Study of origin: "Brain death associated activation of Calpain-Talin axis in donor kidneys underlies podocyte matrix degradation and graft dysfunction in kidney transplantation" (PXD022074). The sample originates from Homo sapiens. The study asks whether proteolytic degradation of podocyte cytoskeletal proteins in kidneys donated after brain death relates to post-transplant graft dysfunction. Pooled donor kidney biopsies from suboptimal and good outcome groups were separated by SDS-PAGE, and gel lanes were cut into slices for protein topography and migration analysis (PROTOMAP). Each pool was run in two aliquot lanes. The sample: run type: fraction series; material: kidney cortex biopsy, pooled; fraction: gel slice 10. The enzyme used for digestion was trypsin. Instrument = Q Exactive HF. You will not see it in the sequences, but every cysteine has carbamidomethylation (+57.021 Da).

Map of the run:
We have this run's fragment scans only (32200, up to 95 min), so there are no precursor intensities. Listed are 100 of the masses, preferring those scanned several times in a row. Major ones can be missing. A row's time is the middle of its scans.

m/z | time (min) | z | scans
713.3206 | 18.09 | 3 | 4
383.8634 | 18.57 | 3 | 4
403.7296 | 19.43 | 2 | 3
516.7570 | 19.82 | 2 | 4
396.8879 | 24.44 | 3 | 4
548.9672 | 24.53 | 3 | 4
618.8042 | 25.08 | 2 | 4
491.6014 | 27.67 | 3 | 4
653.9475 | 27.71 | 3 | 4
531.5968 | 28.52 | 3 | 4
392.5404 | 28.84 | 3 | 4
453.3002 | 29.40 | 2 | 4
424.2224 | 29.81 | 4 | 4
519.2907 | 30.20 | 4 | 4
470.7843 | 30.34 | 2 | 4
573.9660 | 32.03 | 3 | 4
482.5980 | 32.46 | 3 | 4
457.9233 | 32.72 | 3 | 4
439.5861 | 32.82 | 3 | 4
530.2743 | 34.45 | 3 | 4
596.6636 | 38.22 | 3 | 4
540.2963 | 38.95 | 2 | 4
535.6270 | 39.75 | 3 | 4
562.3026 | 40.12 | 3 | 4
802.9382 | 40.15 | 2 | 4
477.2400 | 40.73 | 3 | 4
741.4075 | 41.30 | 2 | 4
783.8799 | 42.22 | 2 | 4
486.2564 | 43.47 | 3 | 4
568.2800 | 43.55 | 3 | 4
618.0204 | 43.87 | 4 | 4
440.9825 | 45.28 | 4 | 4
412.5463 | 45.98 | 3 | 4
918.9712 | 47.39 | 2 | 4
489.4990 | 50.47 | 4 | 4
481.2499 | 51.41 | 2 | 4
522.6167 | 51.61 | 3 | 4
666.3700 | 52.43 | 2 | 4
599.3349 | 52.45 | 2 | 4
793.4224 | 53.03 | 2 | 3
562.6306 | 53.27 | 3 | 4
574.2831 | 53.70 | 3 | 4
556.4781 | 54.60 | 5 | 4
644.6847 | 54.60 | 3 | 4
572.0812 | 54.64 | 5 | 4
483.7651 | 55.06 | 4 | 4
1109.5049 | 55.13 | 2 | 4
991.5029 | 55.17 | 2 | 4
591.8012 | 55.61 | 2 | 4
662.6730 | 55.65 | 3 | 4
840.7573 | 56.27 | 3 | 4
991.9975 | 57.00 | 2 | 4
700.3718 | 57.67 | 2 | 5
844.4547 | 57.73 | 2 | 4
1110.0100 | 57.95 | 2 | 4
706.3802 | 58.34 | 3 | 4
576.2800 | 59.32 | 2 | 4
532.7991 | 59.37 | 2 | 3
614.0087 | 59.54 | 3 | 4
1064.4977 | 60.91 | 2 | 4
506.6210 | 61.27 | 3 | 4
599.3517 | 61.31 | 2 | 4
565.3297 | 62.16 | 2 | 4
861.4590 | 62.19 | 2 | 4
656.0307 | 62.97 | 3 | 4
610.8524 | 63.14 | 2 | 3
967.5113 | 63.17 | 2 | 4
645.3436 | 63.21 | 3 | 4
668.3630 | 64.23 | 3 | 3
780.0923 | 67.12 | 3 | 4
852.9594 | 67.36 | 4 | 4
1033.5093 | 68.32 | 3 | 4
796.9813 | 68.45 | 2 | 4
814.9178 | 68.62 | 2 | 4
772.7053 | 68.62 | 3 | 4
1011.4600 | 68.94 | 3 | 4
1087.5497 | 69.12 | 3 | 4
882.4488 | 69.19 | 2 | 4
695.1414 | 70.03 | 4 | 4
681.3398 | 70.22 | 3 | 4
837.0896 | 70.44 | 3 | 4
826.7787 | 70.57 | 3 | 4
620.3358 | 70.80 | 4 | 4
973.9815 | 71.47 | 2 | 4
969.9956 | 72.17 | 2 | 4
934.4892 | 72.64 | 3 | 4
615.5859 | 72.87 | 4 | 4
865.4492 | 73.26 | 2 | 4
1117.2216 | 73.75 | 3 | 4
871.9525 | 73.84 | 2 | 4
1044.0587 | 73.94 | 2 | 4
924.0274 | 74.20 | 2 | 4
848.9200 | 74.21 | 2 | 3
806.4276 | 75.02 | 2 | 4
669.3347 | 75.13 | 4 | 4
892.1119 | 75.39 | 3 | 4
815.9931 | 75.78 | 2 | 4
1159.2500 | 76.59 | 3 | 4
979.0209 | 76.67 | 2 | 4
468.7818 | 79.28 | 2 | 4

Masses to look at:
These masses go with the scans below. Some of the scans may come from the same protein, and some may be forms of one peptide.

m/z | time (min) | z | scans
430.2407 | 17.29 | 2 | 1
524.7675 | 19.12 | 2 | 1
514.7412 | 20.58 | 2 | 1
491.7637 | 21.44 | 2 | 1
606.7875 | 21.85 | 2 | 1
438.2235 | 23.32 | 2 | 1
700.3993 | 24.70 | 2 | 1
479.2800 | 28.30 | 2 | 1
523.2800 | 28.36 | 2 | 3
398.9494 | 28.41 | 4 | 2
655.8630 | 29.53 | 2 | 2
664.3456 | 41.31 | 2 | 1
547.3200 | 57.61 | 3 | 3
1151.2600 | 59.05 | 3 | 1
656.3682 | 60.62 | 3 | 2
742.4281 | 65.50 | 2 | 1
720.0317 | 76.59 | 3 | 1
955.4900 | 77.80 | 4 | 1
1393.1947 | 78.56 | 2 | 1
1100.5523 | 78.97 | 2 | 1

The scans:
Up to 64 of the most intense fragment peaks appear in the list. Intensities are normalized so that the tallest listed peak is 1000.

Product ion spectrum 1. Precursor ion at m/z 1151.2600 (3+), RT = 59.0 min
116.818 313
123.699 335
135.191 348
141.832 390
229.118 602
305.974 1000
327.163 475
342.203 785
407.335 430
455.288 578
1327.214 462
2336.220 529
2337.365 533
Putative peptide: EVLLFPAMKPEDKKENVATTDTLESTTVGTSV with an M+1 precursor, probability 0.55; EVLLFPAMKPEDKKEN(deam)VATTDTLESTTVGTSV, probability 0.05
The 1 Da shift has two readings: isotope or deamidation.
Annotation for the leading candidate:
- b3, 342.20
- b2, 229.12
- b4, 455.29

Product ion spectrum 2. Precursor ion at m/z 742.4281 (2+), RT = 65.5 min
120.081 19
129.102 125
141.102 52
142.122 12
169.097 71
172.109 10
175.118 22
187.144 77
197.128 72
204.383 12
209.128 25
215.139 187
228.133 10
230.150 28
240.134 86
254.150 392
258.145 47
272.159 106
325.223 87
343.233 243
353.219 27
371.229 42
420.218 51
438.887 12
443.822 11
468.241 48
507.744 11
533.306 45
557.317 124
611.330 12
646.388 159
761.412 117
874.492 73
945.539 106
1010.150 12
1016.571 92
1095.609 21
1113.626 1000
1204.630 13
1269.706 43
Putative peptide: LTGVPAALDLITSGR, probability 0.99
Annotation:
- y11, 1113.63
- b3-H2O, 254.15
- a4, 343.23
- b2, 215.14
- y6, 646.39
- y11++, 557.32
- y7, 761.41
- y9, 945.54
- b3, 272.16
- y10, 1016.57
- int(PAA), 240.13
- a2, 187.14
- y8, 874.49
- b2-H2O, 197.13
- int(PA), 169.10
- int(PA-CO), 141.10
- y4, 420.22
- int(PAALD), 468.24
- int(TGV), 258.15
- y5, 533.31
- y13, 1269.71
- b4, 371.23
- b4-H2O, 353.22
- y1, 175.12
- y11-H2O, 1095.61

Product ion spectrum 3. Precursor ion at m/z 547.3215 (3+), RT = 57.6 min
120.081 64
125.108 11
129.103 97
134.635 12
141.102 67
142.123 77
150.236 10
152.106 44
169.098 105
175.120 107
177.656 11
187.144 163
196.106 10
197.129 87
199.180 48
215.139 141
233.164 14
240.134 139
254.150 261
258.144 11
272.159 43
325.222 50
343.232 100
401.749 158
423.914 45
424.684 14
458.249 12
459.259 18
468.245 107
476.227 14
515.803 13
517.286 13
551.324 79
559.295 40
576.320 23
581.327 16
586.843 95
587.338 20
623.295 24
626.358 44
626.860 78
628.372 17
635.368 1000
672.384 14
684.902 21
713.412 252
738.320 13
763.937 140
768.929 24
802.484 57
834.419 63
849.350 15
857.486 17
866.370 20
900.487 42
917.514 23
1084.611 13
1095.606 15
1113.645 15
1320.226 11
Compared with scan 2, this peptide measures about 156.10 Da heavier. Shared peaks include that scan's b2, b3 and y1. Moved by the same mass, divided by the ion's charge: scan 2's y4 to 576.32 (y5 here), y6 to 802.48 (y7 here), y7 to 917.51 (y8 here), y11++ to 635.37 (y12++ here).
Putative peptide: LTGVPAALDLITSGRR, probability 0.99
Annotation:
- y12++, 635.37
- b3-H2O, 254.15
- y14++, 713.41
- a2, 187.14
- y7++, 401.75
- b2, 215.14
- y15++, 763.94
- int(PAA), 240.13
- y1, 175.12
- int(PAALD), 468.25
- int(PA), 169.10
- y11++, 586.84
- b2-H2O, 197.13
- y10++, 551.32
- y12-NH3++, 626.86
- int(PA-CO), 141.10
- y7, 802.48
- y12-H2O++, 626.36
- b3, 272.16
- y8-NH3, 900.49
- y5-NH3, 559.30
- y8, 917.51
- y5, 576.32
- y13++, 684.90
- y8++, 459.26
- int(PAALDL), 581.33
- y6-NH3, 672.38
- y10-NH3, 1084.61
- y9++, 515.80
- y4-NH3, 458.25
- int(TGV), 258.14

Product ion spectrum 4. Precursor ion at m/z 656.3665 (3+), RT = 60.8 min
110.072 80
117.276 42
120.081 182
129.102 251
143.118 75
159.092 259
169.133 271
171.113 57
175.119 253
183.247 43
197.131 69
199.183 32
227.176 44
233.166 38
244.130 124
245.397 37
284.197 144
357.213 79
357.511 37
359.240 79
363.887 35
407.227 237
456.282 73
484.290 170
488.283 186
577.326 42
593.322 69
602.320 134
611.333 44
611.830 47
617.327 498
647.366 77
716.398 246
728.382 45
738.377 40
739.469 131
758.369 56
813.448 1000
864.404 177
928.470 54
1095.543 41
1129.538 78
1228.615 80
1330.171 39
Putative peptide: LGILDKVVNSDPVEEAIR, probability 0.99
Annotation:
- y7, 813.45
- y5, 617.33
- y1, 175.12
- y6, 716.40
- y7++, 407.23
- y4, 488.28
- b3, 284.20
- b7, 739.47
- int(DK), 244.13
- y11, 1228.62
- int(LDK), 357.21
- y3, 359.24
- y10, 1129.54
- a2, 143.12
- int(LDKV), 456.28
- b2, 171.11
- y8, 928.47
- int(IL), 227.18

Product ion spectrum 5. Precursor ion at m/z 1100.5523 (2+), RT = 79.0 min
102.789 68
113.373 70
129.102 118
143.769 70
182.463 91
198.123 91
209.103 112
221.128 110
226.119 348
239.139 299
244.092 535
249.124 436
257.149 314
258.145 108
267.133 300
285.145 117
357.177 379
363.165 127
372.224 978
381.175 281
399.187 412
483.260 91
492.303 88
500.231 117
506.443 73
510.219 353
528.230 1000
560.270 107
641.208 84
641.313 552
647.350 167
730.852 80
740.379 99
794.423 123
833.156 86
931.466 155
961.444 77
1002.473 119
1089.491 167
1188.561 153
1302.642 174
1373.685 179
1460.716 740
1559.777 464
Putative peptide: (ac)-ELNELVSAIEEHFFQPQK, probability 0.80
Annotation:
- b4, 528.23
- y3, 372.22
- y12, 1460.72
- b5, 641.31
- int(NE), 244.09
- y13, 1559.78
- b3, 399.19
- int(LNE), 357.18
- b4-H2O, 510.22
- int(QP), 226.12
- a2, 257.15
- b2-H2O, 267.13
- b3-H2O, 381.18
- y11, 1373.69
- y10, 1302.64
- y5, 647.35
- y7, 931.47
- y6, 794.42
- y1-H2O, 129.10
- b2, 285.15
- a4, 500.23
- y2-NH3, 258.15
- b6, 740.38
- y4-NH3, 483.26
- int(QP-CO), 198.12
- y12++, 730.85

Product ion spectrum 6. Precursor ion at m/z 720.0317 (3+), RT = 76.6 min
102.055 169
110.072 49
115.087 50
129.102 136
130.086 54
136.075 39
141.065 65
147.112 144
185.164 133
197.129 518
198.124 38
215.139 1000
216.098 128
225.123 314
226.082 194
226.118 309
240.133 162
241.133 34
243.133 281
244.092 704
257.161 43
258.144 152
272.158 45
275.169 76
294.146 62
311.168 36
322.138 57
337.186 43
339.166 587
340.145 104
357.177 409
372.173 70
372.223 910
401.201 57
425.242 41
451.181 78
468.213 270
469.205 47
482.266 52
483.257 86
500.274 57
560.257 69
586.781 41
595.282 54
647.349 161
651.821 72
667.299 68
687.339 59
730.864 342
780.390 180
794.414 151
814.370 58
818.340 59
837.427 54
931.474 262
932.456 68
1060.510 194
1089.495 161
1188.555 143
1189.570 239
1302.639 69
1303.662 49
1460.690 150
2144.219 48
Putative peptide: ELNELVSAIEEHFFQPQK, probability 0.99
Annotation:
- a2, 215.14
- y3, 372.22
- int(NE), 244.09
- b3-H2O, 339.17
- b3, 357.18
- y12++, 730.86
- b2-H2O, 225.12
- int(QP), 226.12
- b2, 243.13
- b4-H2O, 468.21
- y7, 931.47
- y9, 1189.57
- y8, 1060.51
- int(NE-H2O), 226.08
- y13++, 780.39
- a1, 102.06
- y5, 647.35
- y2-NH3, 258.14
- y6, 794.41
- y12, 1460.69
- y1, 147.11
- y1-H2O, 129.10
- int(NE-CO), 216.10
- b3-NH3, 340.15
- y4-NH3, 483.26
- y2, 275.17
- y10++, 651.82
- int(IEE), 372.17
- y10, 1302.64
- int(HFFQ), 560.26
- y11++, 687.34
- y4, 500.27
- int(SAIE), 401.20
- y1-NH3, 130.09
- y9++, 595.28
- y4-H2O, 482.27
- immonium H, 110.07
- int(SAI), 272.16
- y2-H2O, 257.16
- y9-NH3++, 586.78
- int(QP-CO), 198.12

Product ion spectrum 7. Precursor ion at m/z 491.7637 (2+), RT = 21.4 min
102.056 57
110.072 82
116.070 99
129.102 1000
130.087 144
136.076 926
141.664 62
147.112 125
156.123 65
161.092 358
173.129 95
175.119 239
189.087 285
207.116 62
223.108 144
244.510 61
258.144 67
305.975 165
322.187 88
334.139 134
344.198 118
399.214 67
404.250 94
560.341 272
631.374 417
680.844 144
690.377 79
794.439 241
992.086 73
Putative peptide: TSYAGVKEK, probability 0.99
Annotation:
- y1-H2O, 129.10
- immonium Y, 136.08
- y6, 631.37
- a2, 161.09
- b2, 189.09
- y5, 560.34
- y7, 794.44
- y1-NH3, 130.09
- b3-H2O, 334.14
- y1, 147.11
- y3, 404.25
- y2-H2O, 258.14
- immonium E, 102.06

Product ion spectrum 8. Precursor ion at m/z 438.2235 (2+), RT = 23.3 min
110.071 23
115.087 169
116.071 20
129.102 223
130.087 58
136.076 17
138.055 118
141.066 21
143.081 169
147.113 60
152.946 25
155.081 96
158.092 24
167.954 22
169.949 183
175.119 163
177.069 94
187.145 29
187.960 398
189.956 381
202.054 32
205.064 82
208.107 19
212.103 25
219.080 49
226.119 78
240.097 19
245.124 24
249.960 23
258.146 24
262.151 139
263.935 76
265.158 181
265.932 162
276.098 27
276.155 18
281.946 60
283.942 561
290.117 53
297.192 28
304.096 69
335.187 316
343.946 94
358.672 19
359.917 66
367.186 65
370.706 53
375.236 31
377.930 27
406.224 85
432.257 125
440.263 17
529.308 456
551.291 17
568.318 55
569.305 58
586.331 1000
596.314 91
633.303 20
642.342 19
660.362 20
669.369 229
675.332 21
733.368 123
Putative peptide: AAM(ox)GPGISR, probability 0.99
Annotation:
- y6, 586.33
- y5, 529.31
- y7-CH4SO++, 335.19
- y7-CH4SO, 669.37
- y5++, 265.16
- a2, 115.09
- b2, 143.08
- y1, 175.12
- y2, 262.15
- y4, 432.26
- y7, 733.37
- int(GP), 155.08
- int(M(ox)G-CO), 177.07
- p-CH4SO++, 406.22
- int(M(ox)G), 205.06
- b3-CH4SO, 226.12
- y7++, 367.19
- y6-NH3, 569.31
- y6-H2O, 568.32
- b3, 290.12
- int(AM(ox)), 219.08
- y3, 375.24
- int(GPG), 212.10
- y1-NH3, 158.09
- int(GIS), 258.15
- y2-NH3, 245.12
- y7-NH3++, 358.67

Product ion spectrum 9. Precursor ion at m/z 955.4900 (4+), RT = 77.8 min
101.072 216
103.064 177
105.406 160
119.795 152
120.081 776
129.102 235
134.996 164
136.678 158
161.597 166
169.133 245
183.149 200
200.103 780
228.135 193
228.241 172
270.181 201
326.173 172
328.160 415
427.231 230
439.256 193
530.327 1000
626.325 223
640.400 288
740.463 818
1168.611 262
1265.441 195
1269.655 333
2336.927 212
Putative peptide: AQQVQAPVELYSDWLTVGHVDEFMSFVPIPGTKK with an M+2 precursor, probability 0.60
Annotation:
- y5, 530.33
- y7, 740.46
- b2, 200.10
- immonium F, 120.08
- b3, 328.16
- y1-H2O, 129.10
- b4, 427.23
- b6, 626.33
- immonium Q, 101.07
- int(PVEL), 439.26
- int(QV), 228.14
- int(PVE), 326.17

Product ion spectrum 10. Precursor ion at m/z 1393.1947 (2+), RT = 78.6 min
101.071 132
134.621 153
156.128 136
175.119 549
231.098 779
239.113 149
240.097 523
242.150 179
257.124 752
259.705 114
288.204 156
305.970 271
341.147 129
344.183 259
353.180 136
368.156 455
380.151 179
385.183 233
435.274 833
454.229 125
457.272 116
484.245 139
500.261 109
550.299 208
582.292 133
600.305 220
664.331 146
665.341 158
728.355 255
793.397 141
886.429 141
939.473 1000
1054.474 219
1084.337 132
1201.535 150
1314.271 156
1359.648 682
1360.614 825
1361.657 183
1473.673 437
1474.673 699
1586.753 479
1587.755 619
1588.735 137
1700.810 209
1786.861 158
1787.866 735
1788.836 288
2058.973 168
Putative peptide: TEIQQQSALSLLNGTFDFQNDFLR, probability 0.99
Annotation:
- y7, 939.47
- y3, 435.27
- b2, 231.10
- int(QQ), 257.12
- y12 13C, 1474.67
- y11, 1359.65
- y13 13C, 1587.76
- y1, 175.12
- y13, 1586.75
- y12, 1473.67
- b3, 344.18
- b6, 728.36
- int(QQQ), 385.18
- b5, 600.31
- y4, 550.30
- int(IQ), 242.15
- y15, 1786.86
- y2, 288.20
- y5, 664.33
- b8, 886.43
- b5-H2O, 582.29
- immonium Q, 101.07
- b4-H2O, 454.23

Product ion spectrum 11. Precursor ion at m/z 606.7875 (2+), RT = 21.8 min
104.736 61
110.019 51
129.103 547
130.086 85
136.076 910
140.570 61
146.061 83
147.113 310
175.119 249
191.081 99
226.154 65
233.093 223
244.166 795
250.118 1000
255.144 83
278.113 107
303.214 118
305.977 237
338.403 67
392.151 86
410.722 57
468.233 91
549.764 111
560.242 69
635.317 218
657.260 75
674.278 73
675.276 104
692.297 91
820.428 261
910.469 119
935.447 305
Putative peptide: NYDGKNNYPK, probability 0.99
Annotation:
- a2, 250.12
- immonium Y, 136.08
- y2, 244.17
- y1-H2O, 129.10
- y1, 147.11
- y8, 935.45
- y7, 820.43
- y5, 635.32
- y9++, 549.76
- b2, 278.11
- b6-NH3, 675.28
- b6, 692.30
- y8++, 468.23
- y1-NH3, 130.09
- b6-H2O, 674.28
- b5-H2O, 560.24
- y2-H2O, 226.15
- y7++, 410.72

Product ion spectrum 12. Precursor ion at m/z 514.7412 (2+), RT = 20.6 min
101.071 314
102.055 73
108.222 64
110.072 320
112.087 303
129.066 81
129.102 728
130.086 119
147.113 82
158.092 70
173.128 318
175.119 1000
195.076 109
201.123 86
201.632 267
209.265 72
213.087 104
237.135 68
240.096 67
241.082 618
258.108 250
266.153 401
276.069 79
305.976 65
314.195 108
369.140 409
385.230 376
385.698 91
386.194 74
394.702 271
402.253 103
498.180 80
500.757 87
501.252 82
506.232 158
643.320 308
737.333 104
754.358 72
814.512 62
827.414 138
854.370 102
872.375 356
Putative peptide: (pyro)-QEQEEARR, probability 0.98
Annotation:
- y1, 175.12
- b2, 241.08
- b3, 369.14
- y4++, 266.15
- y3-NH3, 385.23
- immonium Q, 101.07
- y5-NH3, 643.32
- immonium R-NH3, 112.09
- y6++, 394.70
- int(EQ), 258.11
- p-NH3++, 506.23
- y2-NH3, 314.20
- a2, 213.09
- y3, 402.25
- b7, 854.37
- y6-H2O++, 385.70
- b4, 498.18
- y6-NH3++, 386.19
- immonium E, 102.06
- y1-NH3, 158.09
- int(EQ-H2O), 240.10

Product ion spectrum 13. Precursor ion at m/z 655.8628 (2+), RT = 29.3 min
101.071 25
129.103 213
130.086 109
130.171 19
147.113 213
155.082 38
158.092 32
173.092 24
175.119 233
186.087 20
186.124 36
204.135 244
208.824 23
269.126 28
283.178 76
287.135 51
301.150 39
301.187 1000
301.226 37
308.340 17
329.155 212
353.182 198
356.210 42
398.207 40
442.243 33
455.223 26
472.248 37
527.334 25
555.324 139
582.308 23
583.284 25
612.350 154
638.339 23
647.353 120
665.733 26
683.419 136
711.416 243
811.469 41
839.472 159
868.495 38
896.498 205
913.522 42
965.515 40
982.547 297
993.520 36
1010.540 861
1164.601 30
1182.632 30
Putative peptide: RGDIIGVQGNPGK, probability 0.99
Annotation:
- y3, 301.19
- b10, 1010.54
- a10, 982.55
- y2, 204.14
- b7, 711.42
- y1-H2O, 129.10
- y1, 147.11
- b3, 329.16
- b9, 896.50
- b8, 839.47
- b6, 612.35
- b5, 555.32
- a7, 683.42
- p-NH3++, 647.35
- y1-NH3, 130.09
- y3-H2O, 283.18
- b7++, 356.21
- y4-NH3, 398.21
- a9, 868.50
- int(PG), 155.08
- y5, 472.25
- y2-H2O, 186.12
- b10-NH3, 993.52
- b4, 442.24
- int(QG-CO), 158.09
- b12, 1164.60
- int(GNP), 269.13
- y5-NH3, 455.22
- y6-NH3, 583.28
- immonium Q, 101.07
- a5, 527.33
- int(QG), 186.09

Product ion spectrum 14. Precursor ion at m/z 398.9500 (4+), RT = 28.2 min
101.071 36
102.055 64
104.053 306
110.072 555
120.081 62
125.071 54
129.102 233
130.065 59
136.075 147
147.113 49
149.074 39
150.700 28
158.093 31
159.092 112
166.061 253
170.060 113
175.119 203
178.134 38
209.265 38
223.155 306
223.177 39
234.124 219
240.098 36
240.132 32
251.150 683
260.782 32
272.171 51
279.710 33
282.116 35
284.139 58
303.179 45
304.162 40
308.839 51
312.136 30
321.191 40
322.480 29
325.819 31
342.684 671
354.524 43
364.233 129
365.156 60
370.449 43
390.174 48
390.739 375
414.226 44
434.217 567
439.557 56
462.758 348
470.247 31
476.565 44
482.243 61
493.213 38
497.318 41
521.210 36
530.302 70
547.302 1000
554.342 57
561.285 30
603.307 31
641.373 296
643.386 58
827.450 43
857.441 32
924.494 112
Putative peptide: MQQSGHPWSGPKPR, probability 0.99
Annotation:
- immonium H, 110.07
- y8++, 462.76
- immonium M, 104.05
- y6, 641.37
- y1, 175.12
- immonium W, 159.09
- y8, 924.49
- y5, 554.34
- y2, 272.17
- y8+++, 308.84
- y7++, 414.23
- y9+++, 354.52
- y7, 827.45
- y4, 497.32
- y6++, 321.19
- immonium Q, 101.07
- int(SGH), 282.12
- y11++, 603.31
- y1-NH3, 158.09
Looks chimeric with: IHLMAGR/2 at m/z 399.23, with b2 251.15, y3 303.18, b3 364.23, y4 434.22, y5 547.30

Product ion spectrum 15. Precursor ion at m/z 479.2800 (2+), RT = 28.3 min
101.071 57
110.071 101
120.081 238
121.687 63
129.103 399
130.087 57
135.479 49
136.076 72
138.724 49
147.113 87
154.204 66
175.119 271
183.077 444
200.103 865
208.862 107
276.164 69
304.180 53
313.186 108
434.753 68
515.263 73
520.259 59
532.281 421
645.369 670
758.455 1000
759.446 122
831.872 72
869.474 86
Putative peptide: AQLLQQTR, probability 0.95
Annotation:
- y6, 758.46
- b2, 200.10
- y5, 645.37
- b2-NH3, 183.08
- y4, 532.28
- y1, 175.12
- b3, 313.19
- y7-NH3, 869.47
- y4-NH3, 515.26
- y2, 276.16
- y7-H2O++, 434.75
- immonium Q, 101.07

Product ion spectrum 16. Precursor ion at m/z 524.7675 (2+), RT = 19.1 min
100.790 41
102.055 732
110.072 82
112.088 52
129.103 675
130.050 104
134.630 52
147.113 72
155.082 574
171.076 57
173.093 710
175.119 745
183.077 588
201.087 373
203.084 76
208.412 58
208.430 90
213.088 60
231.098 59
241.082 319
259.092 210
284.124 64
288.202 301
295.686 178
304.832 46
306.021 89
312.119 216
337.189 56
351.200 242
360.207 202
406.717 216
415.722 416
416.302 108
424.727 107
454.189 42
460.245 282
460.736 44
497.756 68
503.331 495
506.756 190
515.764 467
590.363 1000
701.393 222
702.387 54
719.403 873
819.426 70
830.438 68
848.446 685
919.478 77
Putative peptide: EAEESSKIR, probability 0.99
Annotation:
- y5, 590.36
- y6, 719.40
- y1, 175.12
- a1, 102.06
- a2, 173.09
- y7, 848.45
- b2-H2O, 183.08
- y4, 503.33
- p-H2O++, 515.76
- y7-H2O++, 415.72
- b2, 201.09
- int(EE-H2O), 241.08
- y2, 288.20
- y8++, 460.25
- y6-H2O++, 351.20
- y6-H2O, 701.39
- b3-H2O, 312.12
- int(EE), 259.09
- y6++, 360.21
- y5++, 295.69
- y3, 416.30
- y7++, 424.73
- y8, 919.48
- y7-H2O, 830.44
- int(EE-CO), 231.10
- y6-NH3, 702.39
- immonium R-NH3, 112.09

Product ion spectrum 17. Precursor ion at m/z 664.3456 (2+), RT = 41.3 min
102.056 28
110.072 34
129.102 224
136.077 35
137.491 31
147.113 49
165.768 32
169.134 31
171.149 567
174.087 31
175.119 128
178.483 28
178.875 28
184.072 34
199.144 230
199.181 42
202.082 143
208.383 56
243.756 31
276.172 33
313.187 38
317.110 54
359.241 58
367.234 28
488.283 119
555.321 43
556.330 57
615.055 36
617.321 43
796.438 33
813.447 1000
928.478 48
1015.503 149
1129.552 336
Against scan 4, the neutral mass is about 639.40 Da lighter. Recurring here: scan 4's y1, y3, y4, y5, y7, y8 and y10.
Putative peptide: VVNSDPVEEAIR, probability 0.99
Annotation:
- y7, 813.45
- a2, 171.15
- y10, 1129.55
- b2, 199.14
- y9, 1015.50
- int(NS), 202.08
- y1, 175.12
- y4, 488.28
- y3, 359.24
- int(NSD), 317.11
- y8, 928.48
- y5, 617.32
- b3, 313.19
- int(NS-H2O), 184.07
- int(NS-CO), 174.09
- immonium E, 102.06

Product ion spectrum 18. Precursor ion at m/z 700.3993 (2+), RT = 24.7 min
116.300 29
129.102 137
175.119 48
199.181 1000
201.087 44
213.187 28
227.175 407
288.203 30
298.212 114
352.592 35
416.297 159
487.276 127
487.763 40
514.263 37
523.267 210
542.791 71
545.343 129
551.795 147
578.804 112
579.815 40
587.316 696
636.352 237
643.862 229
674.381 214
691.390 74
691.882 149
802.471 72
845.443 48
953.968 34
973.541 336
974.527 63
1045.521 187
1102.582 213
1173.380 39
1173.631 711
Putative peptide: LIAEGNKEELRK, probability 0.99
Annotation:
- a2, 199.18
- y10, 1173.63
- y10++, 587.32
- b2, 227.18
- y8, 973.54
- y11++, 643.86
- y5, 674.38
- y9, 1102.58
- y3, 416.30
- p-NH3++, 691.88
- y9++, 551.80
- y1-H2O, 129.10
- y4, 545.34
- y8++, 487.28
- b3, 298.21
- y10-NH3++, 578.80
- p-H2O++, 691.39
- y6, 802.47
- y9-H2O++, 542.79
- int(AE), 201.09

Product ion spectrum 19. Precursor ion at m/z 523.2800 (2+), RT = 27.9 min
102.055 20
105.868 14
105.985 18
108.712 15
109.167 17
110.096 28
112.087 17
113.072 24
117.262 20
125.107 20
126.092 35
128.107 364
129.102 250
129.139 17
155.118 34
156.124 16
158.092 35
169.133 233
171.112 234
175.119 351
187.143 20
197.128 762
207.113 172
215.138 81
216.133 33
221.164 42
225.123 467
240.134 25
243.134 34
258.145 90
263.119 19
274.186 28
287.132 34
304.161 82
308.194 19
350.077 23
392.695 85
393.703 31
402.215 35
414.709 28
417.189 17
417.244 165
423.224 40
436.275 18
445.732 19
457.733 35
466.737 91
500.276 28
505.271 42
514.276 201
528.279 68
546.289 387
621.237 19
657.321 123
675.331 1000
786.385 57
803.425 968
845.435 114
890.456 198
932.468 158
Putative peptide: LEKEELER, probability 0.99
Annotation:
- y5, 675.33
- y6, 803.43
- b2-H2O, 225.12
- y4, 546.29
- y1, 175.12
- p-H2O++, 514.28
- y3, 417.24
- y7, 932.47
- y5-H2O, 657.32
- y7++, 466.74
- int(EK), 258.15
- y2, 304.16
- a2, 215.14
- y4-H2O, 528.28
- y6++, 402.22
- y7-H2O++, 457.73
- y1-NH3, 158.09
- y2-NH3, 287.13
- b2, 243.13
- y6-NH3++, 393.70
- b4, 500.28
- int(EK-H2O), 240.13
- immonium E, 102.06
- immonium R-NH3, 112.09

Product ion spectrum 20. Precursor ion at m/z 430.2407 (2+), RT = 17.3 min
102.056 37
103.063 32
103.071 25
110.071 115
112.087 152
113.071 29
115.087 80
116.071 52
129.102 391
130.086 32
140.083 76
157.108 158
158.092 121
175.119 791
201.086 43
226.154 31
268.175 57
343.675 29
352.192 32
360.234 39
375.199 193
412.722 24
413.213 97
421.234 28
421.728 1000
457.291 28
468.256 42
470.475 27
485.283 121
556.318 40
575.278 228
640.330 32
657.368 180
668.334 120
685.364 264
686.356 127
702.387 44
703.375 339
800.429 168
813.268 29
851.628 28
Putative peptide: RKAEAER, probability 0.99
Annotation:
- p-NH3++, 421.73
- y1, 175.12
- y6, 703.38
- b6, 685.36
- y5, 575.28
- y3, 375.20
- a6, 657.37
- y1-H2O, 157.11
- immonium R-NH3, 112.09
- y1-NH3, 158.09
- b4, 485.28
- b6-NH3, 668.33
- b2-NH3, 268.18
- int(AE), 201.09
- b4-NH3, 468.26
- b5, 556.32
- immonium E, 102.06
- y6++, 352.19
- y6-NH3++, 343.68
- p-H2O++, 421.23
- a4, 457.29

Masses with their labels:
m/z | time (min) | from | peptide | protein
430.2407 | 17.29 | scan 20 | RKAEAER | CTTN (or a close relative)
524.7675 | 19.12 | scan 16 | EAEESSKIR | SRPRA
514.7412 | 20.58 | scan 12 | (pyro)-QEQEEARR | CTTN
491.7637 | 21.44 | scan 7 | TSYAGVKEK | ENTPD1
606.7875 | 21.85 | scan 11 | NYDGKNNYPK | PGM2
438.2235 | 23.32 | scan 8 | AAM(ox)GPGISR | PGM2
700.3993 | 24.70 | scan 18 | LIAEGNKEELRK | PGM2
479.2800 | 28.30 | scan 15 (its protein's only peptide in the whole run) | AQLLQQTR | COG8 (rests on one peptide)
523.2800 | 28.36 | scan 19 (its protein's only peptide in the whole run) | LEKEELER | TAB3 (rests on one peptide)
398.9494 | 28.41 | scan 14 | MQQSGHPWSGPKPR | EHHADH
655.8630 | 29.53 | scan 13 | RGDIIGVQGNPGK | KARS1
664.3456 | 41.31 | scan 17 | VVNSDPVEEAIR | EHHADH
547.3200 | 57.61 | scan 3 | LTGVPAALDLITSGRR | EHHADH
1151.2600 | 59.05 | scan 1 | EVLLFPAMKPEDKKENVATTDTLESTTVGTSV with an M+1 precursor (uncertain) | KARS1, if the peptide is right
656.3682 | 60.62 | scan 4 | LGILDKVVNSDPVEEAIR | EHHADH
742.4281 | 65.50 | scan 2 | LTGVPAALDLITSGR | EHHADH
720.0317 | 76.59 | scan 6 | ELNELVSAIEEHFFQPQK | PGM2
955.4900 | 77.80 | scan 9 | AQQVQAPVELYSDWLTVGHVDEFMSFVPIPGTKK with an M+2 precursor (uncertain) | PADI2, if the peptide is right
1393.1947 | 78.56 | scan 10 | TEIQQQSALSLLNGTFDFQNDFLR | SRPRA
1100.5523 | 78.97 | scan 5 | (ac)-ELNELVSAIEEHFFQPQK (uncertain) | PGM2, if the peptide is right

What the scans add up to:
- Scans 2, 3, 4, 14 and 17: 5 peptides of Peroxisomal bifunctional enzyme (EHHADH, Q08426). These scans cover residues 142-157, 166-183 and 351-364 of its 723 residues.
- Scans 6, 8, 11 and 18: 4 peptides of Phosphopentomutase (PGM2, Q96G03). These scans cover residues 38-49, 64-72, 499-508 and 587-604 of its 612 residues. Scan 5 may belong here too.
- Scans 10 and 16: 2 peptides of Signal recognition particle receptor subunit alpha (SRPRA, P08240). These scans cover residues 96-119 and 123-131 of its 638 residues.
- Scans 12 and 20: 2 peptides of Src substrate cortactin (CTTN, Q14247). These scans cover residues 367-373 and 382-389 of its 550 residues. 1 of the peptides could also come from a close relative.